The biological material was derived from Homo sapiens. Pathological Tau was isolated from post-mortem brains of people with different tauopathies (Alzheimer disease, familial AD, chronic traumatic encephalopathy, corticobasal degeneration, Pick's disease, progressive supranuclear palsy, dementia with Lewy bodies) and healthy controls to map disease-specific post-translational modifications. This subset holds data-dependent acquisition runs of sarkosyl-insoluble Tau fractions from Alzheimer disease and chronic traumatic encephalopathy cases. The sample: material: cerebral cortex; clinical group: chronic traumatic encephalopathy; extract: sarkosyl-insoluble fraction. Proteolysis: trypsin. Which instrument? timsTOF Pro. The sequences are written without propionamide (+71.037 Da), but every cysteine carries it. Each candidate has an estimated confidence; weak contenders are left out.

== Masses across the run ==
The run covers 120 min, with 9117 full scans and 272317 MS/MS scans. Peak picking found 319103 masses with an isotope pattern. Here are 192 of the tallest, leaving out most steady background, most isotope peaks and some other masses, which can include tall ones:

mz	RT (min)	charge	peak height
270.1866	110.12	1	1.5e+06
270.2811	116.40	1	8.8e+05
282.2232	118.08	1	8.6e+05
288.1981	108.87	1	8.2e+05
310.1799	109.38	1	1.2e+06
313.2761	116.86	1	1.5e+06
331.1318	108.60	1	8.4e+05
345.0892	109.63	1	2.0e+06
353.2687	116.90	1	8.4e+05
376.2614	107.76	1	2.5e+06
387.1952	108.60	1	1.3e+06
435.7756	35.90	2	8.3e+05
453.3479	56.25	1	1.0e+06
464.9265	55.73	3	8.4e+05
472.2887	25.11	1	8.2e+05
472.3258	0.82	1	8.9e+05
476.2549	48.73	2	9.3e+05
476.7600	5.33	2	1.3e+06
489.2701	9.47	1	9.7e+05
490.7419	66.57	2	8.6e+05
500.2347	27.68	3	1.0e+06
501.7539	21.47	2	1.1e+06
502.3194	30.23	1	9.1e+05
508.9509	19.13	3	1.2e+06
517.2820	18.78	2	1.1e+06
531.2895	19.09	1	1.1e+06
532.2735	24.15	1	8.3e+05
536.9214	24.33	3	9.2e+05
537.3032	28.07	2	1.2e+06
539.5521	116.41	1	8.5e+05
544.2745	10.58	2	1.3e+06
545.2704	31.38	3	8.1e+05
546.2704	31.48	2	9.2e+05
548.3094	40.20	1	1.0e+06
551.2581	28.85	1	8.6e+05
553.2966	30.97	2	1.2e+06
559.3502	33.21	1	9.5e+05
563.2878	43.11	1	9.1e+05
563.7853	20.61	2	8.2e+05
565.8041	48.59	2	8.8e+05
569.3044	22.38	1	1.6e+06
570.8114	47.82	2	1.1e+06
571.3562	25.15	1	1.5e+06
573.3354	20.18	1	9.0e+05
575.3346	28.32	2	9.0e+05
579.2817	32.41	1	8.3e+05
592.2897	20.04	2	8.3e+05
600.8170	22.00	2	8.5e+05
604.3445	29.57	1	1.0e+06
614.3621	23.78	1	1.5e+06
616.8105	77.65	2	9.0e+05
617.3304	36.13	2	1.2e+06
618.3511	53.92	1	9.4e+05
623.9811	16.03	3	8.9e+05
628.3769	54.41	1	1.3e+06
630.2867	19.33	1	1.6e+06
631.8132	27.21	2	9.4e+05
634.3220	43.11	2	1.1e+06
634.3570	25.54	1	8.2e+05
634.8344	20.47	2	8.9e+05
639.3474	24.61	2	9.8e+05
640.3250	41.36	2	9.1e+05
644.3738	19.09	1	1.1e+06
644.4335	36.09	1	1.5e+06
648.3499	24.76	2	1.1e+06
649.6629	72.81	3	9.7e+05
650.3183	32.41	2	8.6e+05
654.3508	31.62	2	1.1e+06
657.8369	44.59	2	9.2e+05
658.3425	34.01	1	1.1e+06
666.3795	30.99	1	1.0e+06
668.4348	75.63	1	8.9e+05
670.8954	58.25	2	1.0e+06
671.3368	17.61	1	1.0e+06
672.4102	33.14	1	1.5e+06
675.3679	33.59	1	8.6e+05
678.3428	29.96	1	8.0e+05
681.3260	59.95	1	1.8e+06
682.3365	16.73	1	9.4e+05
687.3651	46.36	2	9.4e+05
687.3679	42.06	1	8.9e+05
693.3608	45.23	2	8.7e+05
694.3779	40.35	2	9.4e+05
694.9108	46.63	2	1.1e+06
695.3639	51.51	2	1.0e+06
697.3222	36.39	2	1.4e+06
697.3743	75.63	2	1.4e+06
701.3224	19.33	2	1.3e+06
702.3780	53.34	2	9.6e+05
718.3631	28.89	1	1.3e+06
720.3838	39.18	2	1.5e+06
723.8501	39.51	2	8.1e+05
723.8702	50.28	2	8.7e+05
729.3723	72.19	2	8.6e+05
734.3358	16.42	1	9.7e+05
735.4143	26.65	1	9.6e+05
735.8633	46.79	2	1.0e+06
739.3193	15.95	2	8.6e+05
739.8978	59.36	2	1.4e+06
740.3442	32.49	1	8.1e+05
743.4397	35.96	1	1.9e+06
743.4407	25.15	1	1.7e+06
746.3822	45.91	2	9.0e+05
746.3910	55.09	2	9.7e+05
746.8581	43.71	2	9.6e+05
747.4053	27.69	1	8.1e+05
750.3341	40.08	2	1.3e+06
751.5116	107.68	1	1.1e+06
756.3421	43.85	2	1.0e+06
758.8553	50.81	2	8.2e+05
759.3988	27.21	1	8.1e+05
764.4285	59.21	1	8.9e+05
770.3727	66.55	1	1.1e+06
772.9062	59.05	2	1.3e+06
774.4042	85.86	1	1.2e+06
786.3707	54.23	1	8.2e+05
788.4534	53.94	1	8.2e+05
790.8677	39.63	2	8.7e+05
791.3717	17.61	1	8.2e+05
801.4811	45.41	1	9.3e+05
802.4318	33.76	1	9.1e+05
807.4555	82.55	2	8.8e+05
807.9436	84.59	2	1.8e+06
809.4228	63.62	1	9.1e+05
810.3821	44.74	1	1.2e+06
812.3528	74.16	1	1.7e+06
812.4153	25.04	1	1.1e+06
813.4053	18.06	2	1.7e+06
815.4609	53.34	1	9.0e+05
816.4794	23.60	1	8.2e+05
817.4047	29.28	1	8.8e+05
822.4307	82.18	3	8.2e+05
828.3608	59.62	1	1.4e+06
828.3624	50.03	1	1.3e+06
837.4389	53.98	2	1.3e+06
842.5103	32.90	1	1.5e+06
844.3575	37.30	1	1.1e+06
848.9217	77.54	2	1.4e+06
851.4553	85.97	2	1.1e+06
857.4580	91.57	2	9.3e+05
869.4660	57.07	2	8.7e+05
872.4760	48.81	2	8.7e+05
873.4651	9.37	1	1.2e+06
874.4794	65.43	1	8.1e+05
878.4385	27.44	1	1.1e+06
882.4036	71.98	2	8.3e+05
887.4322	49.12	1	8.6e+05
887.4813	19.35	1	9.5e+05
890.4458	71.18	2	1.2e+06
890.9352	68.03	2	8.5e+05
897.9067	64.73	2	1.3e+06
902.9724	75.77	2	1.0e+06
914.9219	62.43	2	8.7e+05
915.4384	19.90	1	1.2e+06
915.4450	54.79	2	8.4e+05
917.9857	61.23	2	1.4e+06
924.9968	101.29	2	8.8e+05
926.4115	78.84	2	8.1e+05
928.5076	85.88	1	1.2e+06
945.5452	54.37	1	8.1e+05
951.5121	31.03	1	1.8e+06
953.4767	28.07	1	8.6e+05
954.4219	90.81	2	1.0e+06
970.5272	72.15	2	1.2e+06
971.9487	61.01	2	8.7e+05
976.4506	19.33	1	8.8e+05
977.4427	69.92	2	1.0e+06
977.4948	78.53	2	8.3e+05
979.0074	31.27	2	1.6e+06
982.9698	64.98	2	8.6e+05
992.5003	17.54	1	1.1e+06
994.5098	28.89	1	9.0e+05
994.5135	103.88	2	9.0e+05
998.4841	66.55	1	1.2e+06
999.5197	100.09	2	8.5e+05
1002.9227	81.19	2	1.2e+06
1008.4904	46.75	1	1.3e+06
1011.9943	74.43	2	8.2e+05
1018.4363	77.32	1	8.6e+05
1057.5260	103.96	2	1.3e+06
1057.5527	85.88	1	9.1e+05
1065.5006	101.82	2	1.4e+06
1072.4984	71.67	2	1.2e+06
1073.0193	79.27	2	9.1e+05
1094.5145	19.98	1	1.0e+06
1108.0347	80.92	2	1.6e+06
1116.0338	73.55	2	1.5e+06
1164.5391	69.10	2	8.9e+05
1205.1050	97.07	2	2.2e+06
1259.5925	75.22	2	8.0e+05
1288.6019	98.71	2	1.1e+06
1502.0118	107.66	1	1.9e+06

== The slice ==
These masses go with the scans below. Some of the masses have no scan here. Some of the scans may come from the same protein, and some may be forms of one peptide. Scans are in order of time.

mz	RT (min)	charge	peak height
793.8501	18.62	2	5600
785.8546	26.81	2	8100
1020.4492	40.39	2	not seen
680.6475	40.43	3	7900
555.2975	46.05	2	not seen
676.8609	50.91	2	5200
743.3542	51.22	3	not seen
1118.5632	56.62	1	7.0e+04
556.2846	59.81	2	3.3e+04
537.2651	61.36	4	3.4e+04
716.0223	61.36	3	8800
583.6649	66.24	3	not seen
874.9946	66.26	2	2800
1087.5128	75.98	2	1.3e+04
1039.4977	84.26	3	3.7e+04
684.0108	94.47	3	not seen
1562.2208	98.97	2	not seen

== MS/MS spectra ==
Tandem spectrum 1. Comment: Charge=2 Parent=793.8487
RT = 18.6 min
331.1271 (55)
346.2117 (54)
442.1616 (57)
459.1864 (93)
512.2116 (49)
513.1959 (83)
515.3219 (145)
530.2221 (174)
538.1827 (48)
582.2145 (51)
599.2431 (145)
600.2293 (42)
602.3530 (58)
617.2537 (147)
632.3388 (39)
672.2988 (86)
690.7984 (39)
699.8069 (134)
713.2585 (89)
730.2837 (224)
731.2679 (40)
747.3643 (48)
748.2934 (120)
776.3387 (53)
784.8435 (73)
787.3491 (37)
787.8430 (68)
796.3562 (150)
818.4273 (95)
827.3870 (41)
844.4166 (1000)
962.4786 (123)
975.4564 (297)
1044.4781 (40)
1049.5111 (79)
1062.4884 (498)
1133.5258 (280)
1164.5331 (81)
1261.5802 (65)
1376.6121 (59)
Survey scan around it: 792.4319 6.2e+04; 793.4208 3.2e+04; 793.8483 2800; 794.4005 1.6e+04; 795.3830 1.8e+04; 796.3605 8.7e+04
Sequences that fit:
1) STSM(+15.99)DSGSSESPASLK (prob. 90%)
Protein: Intersectin-1 (ITSN1, Q15811)
Peaks accounted for:
331.1271 (55) <?>
346.2117 (54) <?>
442.1616 (57) <?>
459.1864 (93) <?>
512.2116 (49) <?>
513.1959 (83) <?>
515.3219 (145) <y5>
530.2221 (174) <?>
538.1827 (48) <b5>
582.2145 (51) <?>
599.2431 (145) <?>
600.2293 (42) <?>
602.3530 (58) <y6>
617.2537 (147) <?>
632.3388 (39) <?>
672.2988 (86) <?>
690.7984 (39) <y14-H2O^2+>
699.8069 (134) <y14^2+>
713.2585 (89) <?>
730.2837 (224) <?>
731.2679 (40) <?>
747.3643 (48) <?>
748.2934 (120) <?>
776.3387 (53) <?>
784.8435 (73) <parent-H2O^2+>
787.3491 (37) <?>
787.8430 (68) <?>
796.3562 (150) <?>
818.4273 (95) <y8>
827.3870 (41) <?>
844.4166 (1000) <?>
962.4786 (123) <y10>
975.4564 (297) <?>
1044.4781 (40) <?>
1049.5111 (79) <y11>
1062.4884 (498) <?>
1133.5258 (280) <?>
1164.5331 (81) <y12>
1261.5802 (65) <?>
1376.6121 (59) <?>

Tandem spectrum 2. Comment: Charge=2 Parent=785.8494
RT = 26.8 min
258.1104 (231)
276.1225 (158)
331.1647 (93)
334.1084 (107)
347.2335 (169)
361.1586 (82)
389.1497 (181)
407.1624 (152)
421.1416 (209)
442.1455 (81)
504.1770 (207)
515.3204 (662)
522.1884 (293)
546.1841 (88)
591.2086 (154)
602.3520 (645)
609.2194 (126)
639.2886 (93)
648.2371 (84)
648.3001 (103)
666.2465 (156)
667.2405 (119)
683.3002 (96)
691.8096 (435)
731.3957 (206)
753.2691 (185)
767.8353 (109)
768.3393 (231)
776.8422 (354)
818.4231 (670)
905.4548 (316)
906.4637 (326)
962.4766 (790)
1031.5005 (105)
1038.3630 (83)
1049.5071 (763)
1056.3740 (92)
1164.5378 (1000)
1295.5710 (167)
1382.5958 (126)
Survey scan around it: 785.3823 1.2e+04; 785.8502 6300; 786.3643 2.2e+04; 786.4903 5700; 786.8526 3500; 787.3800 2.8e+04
Against scan 1, this peptide measures about 16.00 Da lighter. Recurring here: scan 1's y5, y6, y8, y10, y11 and y12. Moved by the same mass, divided by the ion's charge: that scan's b5 to 522.1884, y14^2+ to 691.8096.
Sequences that fit:
1) STSMDSGSSESPASLK (prob. 99%)
Protein: Intersectin-1 (ITSN1, Q15811)
Peaks accounted for:
258.1104 (231) <b3-H2O>
276.1225 (158) <b3>
331.1647 (93) <?>
334.1084 (107) <internal SMD>
347.2335 (169) <y3>
361.1586 (82) <?>
389.1497 (181) <b4-H2O>
407.1624 (152) <b4>
421.1416 (209) <internal SMDS>
442.1455 (81) <?>
504.1770 (207) <b5-H2O>
515.3204 (662) <y5>
522.1884 (293) <b5>
546.1841 (88) <?>
591.2086 (154) <b6-H2O>
602.3520 (645) <y6>
609.2194 (126) <b6>
639.2886 (93) <y13-H2O^2+>
648.2371 (84) <b7-H2O>
648.3001 (103) <y13^2+>
666.2465 (156) <b7>
667.2405 (119) <?>
683.3002 (96) <y14-NH3^2+>
691.8096 (435) <y14^2+>
731.3957 (206) <y7>
753.2691 (185) <b8>
767.8353 (109) <?>
768.3393 (231) <?>
776.8422 (354) <parent-H2O^2+>
818.4231 (670) <y8>
905.4548 (316) <y9>
906.4637 (326) <y9 13C>
962.4766 (790) <y10>
1031.5005 (105) <y11-H2O>
1038.3630 (83) <b11-H2O>
1049.5071 (763) <y11>
1056.3740 (92) <b11>
1164.5378 (1000) <y12>
1295.5710 (167) <y13>
1382.5958 (126) <y14>

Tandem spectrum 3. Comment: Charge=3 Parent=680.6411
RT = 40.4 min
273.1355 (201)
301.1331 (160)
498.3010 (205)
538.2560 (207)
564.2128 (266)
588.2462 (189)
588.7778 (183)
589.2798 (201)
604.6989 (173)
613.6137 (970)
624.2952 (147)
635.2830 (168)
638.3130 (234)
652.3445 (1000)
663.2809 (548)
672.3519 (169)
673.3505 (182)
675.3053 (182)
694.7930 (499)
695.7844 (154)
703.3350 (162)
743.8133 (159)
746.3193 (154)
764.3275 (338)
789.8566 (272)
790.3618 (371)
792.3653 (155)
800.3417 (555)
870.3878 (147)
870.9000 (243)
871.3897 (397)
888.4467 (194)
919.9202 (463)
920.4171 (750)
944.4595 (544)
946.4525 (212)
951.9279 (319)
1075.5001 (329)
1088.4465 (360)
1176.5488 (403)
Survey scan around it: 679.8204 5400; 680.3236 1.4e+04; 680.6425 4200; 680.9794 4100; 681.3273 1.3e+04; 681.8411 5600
Sequences that fit:
1) SNPYCEVTMGSQCHITK (prob. 99%)
Protein: Intersectin-1 (ITSN1, Q15811)
Peaks accounted for:
273.1355 (201) <?>
301.1331 (160) <?>
498.3010 (205) <y4>
538.2560 (207) <y9^2+>
564.2128 (266) <internal PYCE>
588.2462 (189) <?>
588.7778 (183) <y10^2+>
589.2798 (201) <y10^2+ 13C>
604.6989 (173) <?>
613.6137 (970) <y15^3+>
624.2952 (147) <?>
635.2830 (168) <?>
638.3130 (234) <y11^2+>
652.3445 (1000) <?>
663.2809 (548) <internal PYCEV>
672.3519 (169) <y5>
673.3505 (182) <?>
675.3053 (182) <?>
694.7930 (499) <?>
695.7844 (154) <?>
703.3350 (162) <?>
743.8133 (159) <?>
746.3193 (154) <?>
764.3275 (338) <internal PYCEVT>
789.8566 (272) <y13^2+>
790.3618 (371) <y13^2+ 13C>
792.3653 (155) <?>
800.3417 (555) <?>
870.3878 (147) <?>
870.9000 (243) <?>
871.3897 (397) <y14^2+>
888.4467 (194) <?>
919.9202 (463) <y15^2+>
920.4171 (750) <y15^2+ 13C>
944.4595 (544) <y8>
946.4525 (212) <?>
951.9279 (319) <?>
1075.5001 (329) <y9>
1088.4465 (360) <?>
1176.5488 (403) <y10>

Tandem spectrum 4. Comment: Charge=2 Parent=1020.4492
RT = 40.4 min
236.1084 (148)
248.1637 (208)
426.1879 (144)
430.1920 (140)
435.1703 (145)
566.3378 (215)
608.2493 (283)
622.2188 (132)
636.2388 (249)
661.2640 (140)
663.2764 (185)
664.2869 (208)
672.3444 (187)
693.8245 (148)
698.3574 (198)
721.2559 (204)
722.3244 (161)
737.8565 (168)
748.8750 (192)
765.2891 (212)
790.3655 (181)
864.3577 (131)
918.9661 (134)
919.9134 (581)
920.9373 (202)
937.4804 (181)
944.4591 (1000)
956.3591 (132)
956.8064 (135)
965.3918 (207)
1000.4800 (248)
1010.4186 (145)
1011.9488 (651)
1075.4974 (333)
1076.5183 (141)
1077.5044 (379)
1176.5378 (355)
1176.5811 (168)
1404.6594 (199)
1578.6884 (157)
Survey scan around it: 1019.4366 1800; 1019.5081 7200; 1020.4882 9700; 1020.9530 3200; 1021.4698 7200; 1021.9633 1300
The same neutral mass as scan 3, in a different charge state and at about the same time. Recurring here: that scan's y5, y8, y9, y10 and y15^2+.
Sequences that fit:
1) SNPYCEVTMGSQCHITK (prob. 99%)
Protein: Intersectin-1 (ITSN1, Q15811)
Peaks accounted for:
236.1084 (148) <?>
248.1637 (208) <y2>
426.1879 (144) <?>
430.1920 (140) <?>
435.1703 (145) <internal PYC>
566.3378 (215) <?>
608.2493 (283) <a5>
622.2188 (132) <?>
636.2388 (249) <b5>
661.2640 (140) <?>
663.2764 (185) <internal PYCEV>
664.2869 (208) <?>
672.3444 (187) <y5>
693.8245 (148) <y12-H2O^2+>
698.3574 (198) <?>
721.2559 (204) <?>
722.3244 (161) <?>
737.8565 (168) <?>
748.8750 (192) <?>
765.2891 (212) <b6>
790.3655 (181) <?>
864.3577 (131) <b7>
918.9661 (134) <?>
919.9134 (581) <y15^2+>
920.9373 (202) <?>
937.4804 (181) <?>
944.4591 (1000) <y8>
956.3591 (132) <?>
956.8064 (135) <?>
965.3918 (207) <b8>
1000.4800 (248) <?>
1010.4186 (145) <?>
1011.9488 (651) <parent-NH3^2+>
1075.4974 (333) <y9>
1076.5183 (141) <?>
1077.5044 (379) <?>
1176.5378 (355) <y10>
1176.5811 (168) <?>
1404.6594 (199) <y12>
1578.6884 (157) <y13>

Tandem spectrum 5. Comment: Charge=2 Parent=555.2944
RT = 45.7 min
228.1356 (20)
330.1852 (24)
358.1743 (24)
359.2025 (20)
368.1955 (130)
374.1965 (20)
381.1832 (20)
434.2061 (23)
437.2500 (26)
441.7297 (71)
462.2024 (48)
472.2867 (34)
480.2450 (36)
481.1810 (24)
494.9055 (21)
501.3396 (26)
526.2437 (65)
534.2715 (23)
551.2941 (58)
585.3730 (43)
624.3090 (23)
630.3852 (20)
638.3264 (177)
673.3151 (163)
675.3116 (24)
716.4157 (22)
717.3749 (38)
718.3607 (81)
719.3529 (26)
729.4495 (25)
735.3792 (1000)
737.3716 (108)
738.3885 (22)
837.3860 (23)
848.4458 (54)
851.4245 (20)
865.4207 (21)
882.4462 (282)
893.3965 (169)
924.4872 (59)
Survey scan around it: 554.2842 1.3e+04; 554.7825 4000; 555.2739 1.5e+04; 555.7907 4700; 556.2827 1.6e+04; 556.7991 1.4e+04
Sequences that fit:
1) AGVFPSNYVR (prob. 99%)
Protein: Intersectin-1 (ITSN1, Q15811)
Peaks accounted for:
228.1356 (20) <b3>
330.1852 (24) <?>
358.1743 (24) <?>
359.2025 (20) <?>
368.1955 (130) <y6^2+>
374.1965 (20) <?>
381.1832 (20) <?>
434.2061 (23) <?>
437.2500 (26) <y3>
441.7297 (71) <y7^2+>
462.2024 (48) <internal PSNY>
472.2867 (34) <?>
480.2450 (36) <?>
481.1810 (24) <?>
494.9055 (21) <?>
501.3396 (26) <?>
526.2437 (65) <?>
534.2715 (23) <y4-NH3>
551.2941 (58) <y4>
585.3730 (43) <?>
624.3090 (23) <?>
630.3852 (20) <?>
638.3264 (177) <y5>
673.3151 (163) <?>
675.3116 (24) <?>
716.4157 (22) <?>
717.3749 (38) <y6-H2O>
718.3607 (81) <y6-NH3>
719.3529 (26) <?>
729.4495 (25) <?>
735.3792 (1000) <y6>
737.3716 (108) <?>
738.3885 (22) <?>
837.3860 (23) <?>
848.4458 (54) <?>
851.4245 (20) <?>
865.4207 (21) <y7-NH3>
882.4462 (282) <y7>
893.3965 (169) <?>
924.4872 (59) <?>

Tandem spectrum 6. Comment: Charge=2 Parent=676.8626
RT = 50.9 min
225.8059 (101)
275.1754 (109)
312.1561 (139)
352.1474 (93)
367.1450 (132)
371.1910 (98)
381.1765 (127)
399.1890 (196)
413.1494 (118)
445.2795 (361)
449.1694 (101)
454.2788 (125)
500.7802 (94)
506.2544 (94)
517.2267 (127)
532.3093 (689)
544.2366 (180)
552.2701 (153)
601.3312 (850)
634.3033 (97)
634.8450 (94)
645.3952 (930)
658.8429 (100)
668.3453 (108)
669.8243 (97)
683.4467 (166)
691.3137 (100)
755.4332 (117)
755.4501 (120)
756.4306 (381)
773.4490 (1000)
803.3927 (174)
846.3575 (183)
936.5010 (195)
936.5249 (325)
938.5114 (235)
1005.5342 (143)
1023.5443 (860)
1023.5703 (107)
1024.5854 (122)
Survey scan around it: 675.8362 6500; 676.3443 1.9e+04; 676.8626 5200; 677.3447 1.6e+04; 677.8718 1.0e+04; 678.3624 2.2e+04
Sequences that fit:
1) ESLSYQLSGLQK (prob. 99%)
Protein: Lamin-B2 (LMNB2, Q03252)
Peaks accounted for:
225.8059 (101) <?>
275.1754 (109) <y2>
312.1561 (139) <b3-H2O>
352.1474 (93) <?>
367.1450 (132) <?>
371.1910 (98) <?>
381.1765 (127) <?>
399.1890 (196) <b4-H2O>
413.1494 (118) <?>
445.2795 (361) <y4>
449.1694 (101) <?>
454.2788 (125) <?>
500.7802 (94) <?>
506.2544 (94) <?>
517.2267 (127) <?>
532.3093 (689) <y5>
544.2366 (180) <?>
552.2701 (153) <?>
601.3312 (850) <?>
634.3033 (97) <?>
634.8450 (94) <?>
645.3952 (930) <y6>
658.8429 (100) <?>
668.3453 (108) <parent-NH3^2+>
669.8243 (97) <?>
683.4467 (166) <?>
691.3137 (100) <?>
755.4332 (117) <y7-H2O>
755.4501 (120) <?>
756.4306 (381) <y7-NH3>
773.4490 (1000) <y7>
803.3927 (174) <b7-H2O>
846.3575 (183) <?>
936.5010 (195) <?>
936.5249 (325) <y8>
938.5114 (235) <?>
1005.5342 (143) <y9-H2O>
1023.5443 (860) <y9>
1023.5703 (107) <?>
1024.5854 (122) <?>

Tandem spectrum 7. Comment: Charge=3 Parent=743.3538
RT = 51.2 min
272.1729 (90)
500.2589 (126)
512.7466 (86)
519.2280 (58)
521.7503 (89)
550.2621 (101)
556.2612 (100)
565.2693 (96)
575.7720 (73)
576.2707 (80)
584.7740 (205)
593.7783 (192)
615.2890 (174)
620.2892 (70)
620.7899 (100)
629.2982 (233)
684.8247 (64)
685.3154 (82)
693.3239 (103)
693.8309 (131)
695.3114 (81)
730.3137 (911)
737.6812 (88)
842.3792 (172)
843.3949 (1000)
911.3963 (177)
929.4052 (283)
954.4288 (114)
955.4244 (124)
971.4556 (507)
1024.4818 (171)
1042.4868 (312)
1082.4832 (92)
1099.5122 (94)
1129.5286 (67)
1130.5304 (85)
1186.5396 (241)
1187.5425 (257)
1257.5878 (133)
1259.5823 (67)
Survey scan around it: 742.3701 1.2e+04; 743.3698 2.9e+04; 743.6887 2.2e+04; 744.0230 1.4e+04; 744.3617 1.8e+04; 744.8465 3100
Sequences that fit: none found

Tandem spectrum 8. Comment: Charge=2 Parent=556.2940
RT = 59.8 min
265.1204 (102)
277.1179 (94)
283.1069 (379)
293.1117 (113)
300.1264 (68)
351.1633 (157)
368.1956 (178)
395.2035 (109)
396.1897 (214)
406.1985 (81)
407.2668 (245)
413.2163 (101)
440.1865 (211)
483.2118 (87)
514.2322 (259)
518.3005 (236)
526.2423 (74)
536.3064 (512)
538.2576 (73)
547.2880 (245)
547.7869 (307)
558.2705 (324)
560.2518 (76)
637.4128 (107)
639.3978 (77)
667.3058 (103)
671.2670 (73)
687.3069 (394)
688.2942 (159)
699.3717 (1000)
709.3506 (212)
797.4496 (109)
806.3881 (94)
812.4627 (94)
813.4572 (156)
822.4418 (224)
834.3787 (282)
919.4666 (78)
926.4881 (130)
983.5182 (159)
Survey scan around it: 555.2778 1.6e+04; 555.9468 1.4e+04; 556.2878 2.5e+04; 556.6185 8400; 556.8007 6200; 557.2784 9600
Sequences that fit:
1) QGNLYEFLK (prob. 99%)
Protein: 5'-nucleotidase domain-containing protein 3 (NT5DC3, Q86UY8)
Peaks accounted for:
265.1204 (102) <internal YE-CO>
277.1179 (94) <internal EF>
283.1069 (379) <b3-NH3>
293.1117 (113) <internal YE>
300.1264 (68) <b3>
351.1633 (157) <?>
368.1956 (178) <?>
395.2035 (109) <b4-H2O>
396.1897 (214) <b4-NH3>
406.1985 (81) <internal LYE>
407.2668 (245) <y3>
413.2163 (101) <b4>
440.1865 (211) <?>
483.2118 (87) <?>
514.2322 (259) <?>
518.3005 (236) <y4-H2O>
526.2423 (74) <?>
536.3064 (512) <y4>
538.2576 (73) <?>
547.2880 (245) <parent-H2O^2+>
547.7869 (307) <parent-NH3^2+>
558.2705 (324) <b5-H2O>
560.2518 (76) <?>
637.4128 (107) <?>
639.3978 (77) <?>
667.3058 (103) <?>
671.2670 (73) <?>
687.3069 (394) <b6-H2O>
688.2942 (159) <b6-NH3>
699.3717 (1000) <y5>
709.3506 (212) <?>
797.4496 (109) <?>
806.3881 (94) <?>
812.4627 (94) <y6>
813.4572 (156) <?>
822.4418 (224) <?>
834.3787 (282) <b7-H2O>
919.4666 (78) <?>
926.4881 (130) <y7>
983.5182 (159) <y8>

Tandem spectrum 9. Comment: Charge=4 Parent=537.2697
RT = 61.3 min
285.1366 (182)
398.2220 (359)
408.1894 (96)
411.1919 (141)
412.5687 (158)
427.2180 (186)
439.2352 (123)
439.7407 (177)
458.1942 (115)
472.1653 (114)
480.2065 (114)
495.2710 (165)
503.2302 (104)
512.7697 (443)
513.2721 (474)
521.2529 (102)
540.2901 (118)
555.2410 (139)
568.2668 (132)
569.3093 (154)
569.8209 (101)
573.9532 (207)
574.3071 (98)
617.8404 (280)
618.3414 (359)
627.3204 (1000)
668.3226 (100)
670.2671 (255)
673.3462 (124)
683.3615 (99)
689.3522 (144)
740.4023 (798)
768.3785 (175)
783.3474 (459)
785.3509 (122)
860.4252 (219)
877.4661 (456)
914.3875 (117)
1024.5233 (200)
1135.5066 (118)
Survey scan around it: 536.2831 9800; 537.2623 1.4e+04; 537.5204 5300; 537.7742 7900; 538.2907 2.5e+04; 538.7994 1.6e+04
Sequences that fit:
1) LPTDPSGDEPIFHISHIDR (prob. 99%)
Protein: Intersectin-1 (ITSN1, Q15811)
Peaks accounted for:
285.1366 (182) <internal FH>
398.2220 (359) <?>
408.1894 (96) <?>
411.1919 (141) <?>
412.5687 (158) <?>
427.2180 (186) <b4>
439.2352 (123) <y7^2+>
439.7407 (177) <?>
458.1942 (115) <?>
472.1653 (114) <?>
480.2065 (114) <?>
495.2710 (165) <internal PIFH>
503.2302 (104) <?>
512.7697 (443) <y8^2+>
513.2721 (474) <y8^2+ 13C>
521.2529 (102) <?>
540.2901 (118) <y4>
555.2410 (139) <internal PTDPSG>
568.2668 (132) <?>
569.3093 (154) <y9^2+>
569.8209 (101) <?>
573.9532 (207) <y15^3+>
574.3071 (98) <?>
617.8404 (280) <y10^2+>
618.3414 (359) <y10^2+ 13C>
627.3204 (1000) <y5>
668.3226 (100) <b7>
670.2671 (255) <?>
673.3462 (124) <y11-H2O^2+>
683.3615 (99) <?>
689.3522 (144) <?>
740.4023 (798) <y6>
768.3785 (175) <y13^2+>
783.3474 (459) <b8>
785.3509 (122) <?>
860.4252 (219) <y15^2+>
877.4661 (456) <y7>
914.3875 (117) <?>
1024.5233 (200) <y8>
1135.5066 (118) <?>

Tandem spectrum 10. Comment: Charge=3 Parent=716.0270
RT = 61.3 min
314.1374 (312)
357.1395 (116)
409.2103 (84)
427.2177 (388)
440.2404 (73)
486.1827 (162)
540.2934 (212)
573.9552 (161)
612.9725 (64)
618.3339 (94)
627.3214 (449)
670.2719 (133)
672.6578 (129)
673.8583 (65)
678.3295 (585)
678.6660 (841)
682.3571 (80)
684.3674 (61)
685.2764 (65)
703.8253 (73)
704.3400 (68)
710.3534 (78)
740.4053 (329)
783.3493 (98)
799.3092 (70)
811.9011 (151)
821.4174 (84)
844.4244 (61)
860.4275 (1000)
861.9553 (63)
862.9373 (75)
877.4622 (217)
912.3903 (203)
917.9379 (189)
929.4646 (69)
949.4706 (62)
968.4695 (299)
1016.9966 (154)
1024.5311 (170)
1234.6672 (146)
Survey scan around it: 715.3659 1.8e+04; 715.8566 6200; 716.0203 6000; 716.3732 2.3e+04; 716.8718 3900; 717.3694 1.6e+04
Same neutral mass as scan 9, at another charge and at about the same time. The peaks in common include that scan's b4, b8, y4, y5, y6, y7, y8 and y15^2+.
Sequences that fit:
1) LPTDPSGDEPIFHISHIDR (prob. 99%)
Protein: Intersectin-1 (ITSN1, Q15811)
Peaks accounted for:
314.1374 (312) <?>
357.1395 (116) <internal DPSG>
409.2103 (84) <b4-H2O>
427.2177 (388) <b4>
440.2404 (73) <?>
486.1827 (162) <internal PSGDE>
540.2934 (212) <y4>
573.9552 (161) <?>
612.9725 (64) <?>
618.3339 (94) <?>
627.3214 (449) <y5>
670.2719 (133) <?>
672.6578 (129) <?>
673.8583 (65) <?>
678.3295 (585) <y18^3+>
678.6660 (841) <y18^3+ 13C>
682.3571 (80) <y11^2+>
684.3674 (61) <?>
685.2764 (65) <?>
703.8253 (73) <b13^2+>
704.3400 (68) <?>
710.3534 (78) <parent-NH3^3+>
740.4053 (329) <y6>
783.3493 (98) <b8>
799.3092 (70) <?>
811.9011 (151) <y14^2+>
821.4174 (84) <?>
844.4244 (61) <?>
860.4275 (1000) <y15^2+>
861.9553 (63) <?>
862.9373 (75) <?>
877.4622 (217) <y7>
912.3903 (203) <b9>
917.9379 (189) <y16^2+>
929.4646 (69) <?>
949.4706 (62) <?>
968.4695 (299) <y17^2+>
1016.9966 (154) <y18^2+>
1024.5311 (170) <y8>
1234.6672 (146) <y10>

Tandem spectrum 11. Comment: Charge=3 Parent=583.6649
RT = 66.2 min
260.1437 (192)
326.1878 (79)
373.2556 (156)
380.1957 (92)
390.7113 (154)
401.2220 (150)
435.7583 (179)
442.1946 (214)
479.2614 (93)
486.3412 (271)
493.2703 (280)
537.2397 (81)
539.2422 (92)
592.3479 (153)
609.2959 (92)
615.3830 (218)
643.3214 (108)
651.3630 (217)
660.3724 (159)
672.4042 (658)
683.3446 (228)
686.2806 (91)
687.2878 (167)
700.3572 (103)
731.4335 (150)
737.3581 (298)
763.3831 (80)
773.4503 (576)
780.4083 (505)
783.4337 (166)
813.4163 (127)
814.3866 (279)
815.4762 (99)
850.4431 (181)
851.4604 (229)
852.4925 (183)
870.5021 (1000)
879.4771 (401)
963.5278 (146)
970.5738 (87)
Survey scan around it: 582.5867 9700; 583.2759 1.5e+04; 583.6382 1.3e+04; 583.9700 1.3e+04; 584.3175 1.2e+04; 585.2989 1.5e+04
Sequences that fit:
1) CLLLHEVPTGEIVVR (prob. 99%)
Protein: Intersectin-1 (ITSN1, Q15811)
Peaks accounted for:
260.1437 (192) <a2>
326.1878 (79) <b5^2+>
373.2556 (156) <y3>
380.1957 (92) <internal LHE>
390.7113 (154) <b6^2+>
401.2220 (150) <b3>
435.7583 (179) <y8^2+>
442.1946 (214) <?>
479.2614 (93) <internal LHEV>
486.3412 (271) <y4>
493.2703 (280) <?>
537.2397 (81) <?>
539.2422 (92) <?>
592.3479 (153) <?>
609.2959 (92) <?>
615.3830 (218) <y5>
643.3214 (108) <?>
651.3630 (217) <b5>
660.3724 (159) <?>
672.4042 (658) <y6>
683.3446 (228) <?>
686.2806 (91) <?>
687.2878 (167) <?>
700.3572 (103) <?>
731.4335 (150) <y13^2+>
737.3581 (298) <?>
763.3831 (80) <?>
773.4503 (576) <y7>
780.4083 (505) <b6>
783.4337 (166) <?>
813.4163 (127) <?>
814.3866 (279) <?>
815.4762 (99) <?>
850.4431 (181) <?>
851.4604 (229) <?>
852.4925 (183) <y8-H2O>
870.5021 (1000) <y8>
879.4771 (401) <b7>
963.5278 (146) <?>
970.5738 (87) <?>

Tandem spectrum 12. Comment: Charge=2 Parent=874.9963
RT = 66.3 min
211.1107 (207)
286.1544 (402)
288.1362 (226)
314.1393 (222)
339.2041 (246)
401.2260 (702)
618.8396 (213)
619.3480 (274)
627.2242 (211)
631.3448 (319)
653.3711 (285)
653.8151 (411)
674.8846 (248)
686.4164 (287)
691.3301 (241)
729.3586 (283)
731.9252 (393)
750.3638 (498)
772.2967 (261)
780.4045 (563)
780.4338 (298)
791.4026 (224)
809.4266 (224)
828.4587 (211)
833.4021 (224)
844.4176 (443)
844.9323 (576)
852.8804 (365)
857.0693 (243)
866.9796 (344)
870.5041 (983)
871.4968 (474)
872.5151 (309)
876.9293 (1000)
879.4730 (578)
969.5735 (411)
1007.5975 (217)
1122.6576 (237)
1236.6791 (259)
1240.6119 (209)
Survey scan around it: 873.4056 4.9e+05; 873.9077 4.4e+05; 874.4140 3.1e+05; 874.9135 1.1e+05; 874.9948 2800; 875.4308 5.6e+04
The same neutral mass as scan 11, in a different charge state and at about the same time. Recurring here: that scan's b3, b6, b7 and y8.
Sequences that fit:
1) CLLLHEVPTGEIVVR (prob. 90%)
Protein: Intersectin-1 (ITSN1, Q15811)
Peaks accounted for:
211.1107 (207) <?>
286.1544 (402) <?>
288.1362 (226) <b2>
314.1393 (222) <?>
339.2041 (246) <?>
401.2260 (702) <b3>
618.8396 (213) <?>
619.3480 (274) <?>
627.2242 (211) <?>
631.3448 (319) <?>
653.3711 (285) <?>
653.8151 (411) <?>
674.8846 (248) <y12^2+>
686.4164 (287) <?>
691.3301 (241) <?>
729.3586 (283) <?>
731.9252 (393) <?>
750.3638 (498) <?>
772.2967 (261) <?>
780.4045 (563) <b6>
780.4338 (298) <?>
791.4026 (224) <?>
809.4266 (224) <?>
828.4587 (211) <?>
833.4021 (224) <?>
844.4176 (443) <?>
844.9323 (576) <?>
852.8804 (365) <?>
857.0693 (243) <?>
866.9796 (344) <?>
870.5041 (983) <y8>
871.4968 (474) <?>
872.5151 (309) <?>
876.9293 (1000) <?>
879.4730 (578) <b7>
969.5735 (411) <y9>
1007.5975 (217) <?>
1122.6576 (237) <?>
1236.6791 (259) <?>
1240.6119 (209) <?>

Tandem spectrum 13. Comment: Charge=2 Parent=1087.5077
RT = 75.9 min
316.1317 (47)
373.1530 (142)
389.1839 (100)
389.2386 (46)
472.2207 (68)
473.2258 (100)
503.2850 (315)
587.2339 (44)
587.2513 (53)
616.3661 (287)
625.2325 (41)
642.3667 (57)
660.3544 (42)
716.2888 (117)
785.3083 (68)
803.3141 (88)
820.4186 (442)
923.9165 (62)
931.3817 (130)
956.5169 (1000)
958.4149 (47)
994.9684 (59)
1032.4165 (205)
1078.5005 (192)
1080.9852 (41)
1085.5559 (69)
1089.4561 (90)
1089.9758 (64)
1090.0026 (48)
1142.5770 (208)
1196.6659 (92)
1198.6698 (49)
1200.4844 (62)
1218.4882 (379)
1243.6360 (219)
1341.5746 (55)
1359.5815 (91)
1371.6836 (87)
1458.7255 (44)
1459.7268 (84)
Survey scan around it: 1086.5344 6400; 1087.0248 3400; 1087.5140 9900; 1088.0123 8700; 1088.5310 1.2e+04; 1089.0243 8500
Sequences that fit:
1) GEWVDESQTGEPGWLGGELK (prob. 99%)
Protein: Intersectin-1 (ITSN1, Q15811)
Peaks accounted for:
316.1317 (47) <internal EW>
373.1530 (142) <b3>
389.1839 (100) <?>
389.2386 (46) <y3>
472.2207 (68) <b4>
473.2258 (100) <?>
503.2850 (315) <y5>
587.2339 (44) <?>
587.2513 (53) <b5>
616.3661 (287) <y6>
625.2325 (41) <?>
642.3667 (57) <?>
660.3544 (42) <?>
716.2888 (117) <b6>
785.3083 (68) <b7-H2O>
803.3141 (88) <b7>
820.4186 (442) <?>
923.9165 (62) <?>
931.3817 (130) <b8>
956.5169 (1000) <y9>
958.4149 (47) <?>
994.9684 (59) <?>
1032.4165 (205) <b9>
1078.5005 (192) <parent-H2O^2+>
1080.9852 (41) <?>
1085.5559 (69) <y10>
1089.4561 (90) <b10>
1089.9758 (64) <?>
1090.0026 (48) <?>
1142.5770 (208) <y11>
1196.6659 (92) <?>
1198.6698 (49) <?>
1200.4844 (62) <b11-H2O>
1218.4882 (379) <b11>
1243.6360 (219) <y12>
1341.5746 (55) <?>
1359.5815 (91) <?>
1371.6836 (87) <y13>
1458.7255 (44) <y14>
1459.7268 (84) <?>

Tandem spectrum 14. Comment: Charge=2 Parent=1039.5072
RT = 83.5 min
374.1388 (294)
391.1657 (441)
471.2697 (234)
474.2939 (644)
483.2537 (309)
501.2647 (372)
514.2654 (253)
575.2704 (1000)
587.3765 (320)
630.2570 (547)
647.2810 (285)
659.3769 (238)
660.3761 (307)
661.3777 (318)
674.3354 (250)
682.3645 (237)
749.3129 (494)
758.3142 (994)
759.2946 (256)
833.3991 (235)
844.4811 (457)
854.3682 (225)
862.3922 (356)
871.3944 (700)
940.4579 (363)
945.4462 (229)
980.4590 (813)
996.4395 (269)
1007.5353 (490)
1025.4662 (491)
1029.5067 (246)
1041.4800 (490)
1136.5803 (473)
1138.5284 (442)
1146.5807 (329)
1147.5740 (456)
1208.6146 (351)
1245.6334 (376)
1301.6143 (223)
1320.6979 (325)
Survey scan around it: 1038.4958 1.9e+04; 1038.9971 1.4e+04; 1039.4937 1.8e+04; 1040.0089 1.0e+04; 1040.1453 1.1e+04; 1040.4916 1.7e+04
Sequences that fit:
1) (+27.99)-DVMQQQLAEYQELLDVK (prob. 80%)
2) something else (prob. 20%)
Protein: Lamin-B2 (LMNB2, Q03252), if the peptide is right
Peaks accounted for:
374.1388 (294) <b3>
391.1657 (441) <?>
471.2697 (234) <?>
474.2939 (644) <y4>
483.2537 (309) <?>
501.2647 (372) <?>
514.2654 (253) <?>
575.2704 (1000) <?>
587.3765 (320) <y5>
630.2570 (547) <b5>
647.2810 (285) <?>
659.3769 (238) <?>
660.3761 (307) <?>
661.3777 (318) <?>
674.3354 (250) <?>
682.3645 (237) <?>
749.3129 (494) <?>
758.3142 (994) <b6>
759.2946 (256) <?>
833.3991 (235) <?>
844.4811 (457) <y7>
854.3682 (225) <b7-NH3>
862.3922 (356) <?>
871.3944 (700) <b7>
940.4579 (363) <?>
945.4462 (229) <?>
980.4590 (813) <?>
996.4395 (269) <?>
1007.5353 (490) <y8>
1025.4662 (491) <?>
1029.5067 (246) <?>
1041.4800 (490) <?>
1136.5803 (473) <y9>
1138.5284 (442) <?>
1146.5807 (329) <?>
1147.5740 (456) <?>
1208.6146 (351) <?>
1245.6334 (376) <?>
1301.6143 (223) <?>
1320.6979 (325) <y11>

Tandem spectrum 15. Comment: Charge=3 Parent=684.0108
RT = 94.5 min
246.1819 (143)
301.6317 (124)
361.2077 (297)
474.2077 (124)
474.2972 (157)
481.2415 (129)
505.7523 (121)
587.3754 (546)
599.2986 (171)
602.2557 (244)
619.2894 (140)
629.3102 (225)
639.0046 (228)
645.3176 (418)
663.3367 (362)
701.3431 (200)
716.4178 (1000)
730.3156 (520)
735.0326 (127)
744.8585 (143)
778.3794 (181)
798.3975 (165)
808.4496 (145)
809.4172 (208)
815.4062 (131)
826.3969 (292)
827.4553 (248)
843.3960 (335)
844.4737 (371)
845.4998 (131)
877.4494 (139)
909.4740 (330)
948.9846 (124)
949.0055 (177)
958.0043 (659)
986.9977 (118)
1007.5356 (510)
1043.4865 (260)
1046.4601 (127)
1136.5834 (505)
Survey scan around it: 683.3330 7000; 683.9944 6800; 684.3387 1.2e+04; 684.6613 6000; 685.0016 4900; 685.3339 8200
Sequences that fit:
1) DVMQQQLAEYQELLDVK (prob. 99%)
Protein: Lamin-B2 (LMNB2, Q03252)
Peaks accounted for:
246.1819 (143) <y2>
301.6317 (124) <?>
361.2077 (297) <y3>
474.2077 (124) <b4>
474.2972 (157) <y4>
481.2415 (129) <?>
505.7523 (121) <?>
587.3754 (546) <y5>
599.2986 (171) <?>
602.2557 (244) <b5>
619.2894 (140) <?>
629.3102 (225) <?>
639.0046 (228) <?>
645.3176 (418) <?>
663.3367 (362) <?>
701.3431 (200) <?>
716.4178 (1000) <y6>
730.3156 (520) <b6>
735.0326 (127) <?>
744.8585 (143) <?>
778.3794 (181) <?>
798.3975 (165) <?>
808.4496 (145) <?>
809.4172 (208) <?>
815.4062 (131) <a7>
826.3969 (292) <?>
827.4553 (248) <y7-NH3>
843.3960 (335) <b7>
844.4737 (371) <y7>
845.4998 (131) <?>
877.4494 (139) <?>
909.4740 (330) <y15-H2O^2+>
948.9846 (124) <?>
949.0055 (177) <?>
958.0043 (659) <?>
986.9977 (118) <?>
1007.5356 (510) <y8>
1043.4865 (260) <b9>
1046.4601 (127) <?>
1136.5834 (505) <y9>

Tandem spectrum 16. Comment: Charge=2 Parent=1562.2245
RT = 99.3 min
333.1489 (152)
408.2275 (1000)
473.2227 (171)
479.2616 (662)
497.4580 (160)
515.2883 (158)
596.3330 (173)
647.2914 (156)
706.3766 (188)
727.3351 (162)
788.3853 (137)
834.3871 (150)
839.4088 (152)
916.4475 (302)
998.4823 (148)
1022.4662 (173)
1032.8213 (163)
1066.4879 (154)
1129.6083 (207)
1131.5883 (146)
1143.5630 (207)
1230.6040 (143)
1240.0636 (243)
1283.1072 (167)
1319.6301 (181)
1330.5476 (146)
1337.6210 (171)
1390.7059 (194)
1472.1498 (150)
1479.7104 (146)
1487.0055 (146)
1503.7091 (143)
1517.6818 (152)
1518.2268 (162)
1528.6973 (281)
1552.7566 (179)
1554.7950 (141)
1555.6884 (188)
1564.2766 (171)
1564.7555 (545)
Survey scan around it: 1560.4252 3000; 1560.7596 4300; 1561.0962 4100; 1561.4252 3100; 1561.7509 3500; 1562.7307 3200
Sequences that fit:
1) STALAAVCQVIGMYDYTAQNDDELAFNK via the M+1 peak (prob. 40%)
2) STALAAVCQ(+0.98)VIGMYDYTAQNDDELAFNK (prob. 10%)
3) STALAAVCQVIGMYDYTAQN(+0.98)DDELAFNK (prob. 10%)
4) something else (prob. 40%)
Protein: Intersectin-1 (ITSN1, Q15811), if the peptide is right
Peaks accounted for (top candidate):
333.1489 (152) <?>
408.2275 (1000) <y3>
473.2227 (171) <?>
479.2616 (662) <y4>
497.4580 (160) <?>
515.2883 (158) <b6>
596.3330 (173) <b7-H2O>
647.2914 (156) <?>
706.3766 (188) <?>
727.3351 (162) <?>
788.3853 (137) <b8>
834.3871 (150) <?>
839.4088 (152) <?>
916.4475 (302) <b9>
998.4823 (148) <b10-NH3>
1022.4662 (173) <?>
1032.8213 (163) <?>
1066.4879 (154) <?>
1129.6083 (207) <?>
1131.5883 (146) <?>
1143.5630 (207) <?>
1230.6040 (143) <?>
1240.0636 (243) <?>
1283.1072 (167) <?>
1319.6301 (181) <?>
1330.5476 (146) <?>
1337.6210 (171) <?>
1390.7059 (194) <?>
1472.1498 (150) <?>
1479.7104 (146) <b14>
1487.0055 (146) <?>
1503.7091 (143) <?>
1517.6818 (152) <?>
1518.2268 (162) <y27^2+>
1528.6973 (281) <y13>
1552.7566 (179) <?>
1554.7950 (141) <?>
1555.6884 (188) <?>
1564.2766 (171) <?>
1564.7555 (545) <?>

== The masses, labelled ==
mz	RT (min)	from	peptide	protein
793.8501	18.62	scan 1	STSM(+15.99)DSGSSESPASLK	ITSN1
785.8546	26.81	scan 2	STSMDSGSSESPASLK	ITSN1
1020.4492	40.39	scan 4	SNPYCEVTMGSQCHITK	ITSN1
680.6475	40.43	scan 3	SNPYCEVTMGSQCHITK	ITSN1
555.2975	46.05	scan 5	AGVFPSNYVR	ITSN1
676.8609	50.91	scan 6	ESLSYQLSGLQK	LMNB2
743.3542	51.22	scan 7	unlabelled	-
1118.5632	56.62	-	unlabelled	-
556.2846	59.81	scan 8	QGNLYEFLK	NT5DC3
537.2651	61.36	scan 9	LPTDPSGDEPIFHISHIDR	ITSN1
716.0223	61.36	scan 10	LPTDPSGDEPIFHISHIDR	ITSN1
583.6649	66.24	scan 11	CLLLHEVPTGEIVVR	ITSN1
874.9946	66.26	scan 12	CLLLHEVPTGEIVVR	ITSN1
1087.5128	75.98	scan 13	GEWVDESQTGEPGWLGGELK	ITSN1
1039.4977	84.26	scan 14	(+27.99)-DVMQQQLAEYQELLDVK (uncertain)	LMNB2, if the peptide is right
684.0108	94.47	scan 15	DVMQQQLAEYQELLDVK	LMNB2
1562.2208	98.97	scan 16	STALAAVCQVIGMYDYTAQNDDELAFNK via the M+1 peak (only a guess)	ITSN1, if the peptide is right

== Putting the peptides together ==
- Scans 1, 2, 3, 4, 5, 9, 10, 11, 12 and 13: 6 peptides of Intersectin-1 (ITSN1, Q15811). These scans cover residues 771-790, 976-991, 1047-1056, 1529-1547, 1617-1633 and 1698-1712 of its 1721 residues. Scan 16 may belong here too.
- Scans 6 and 15: 2 peptides of Lamin-B2 (LMNB2, Q03252). These scans cover residues 315-326 and 365-381 of its 620 residues. Scan 14 may belong here too.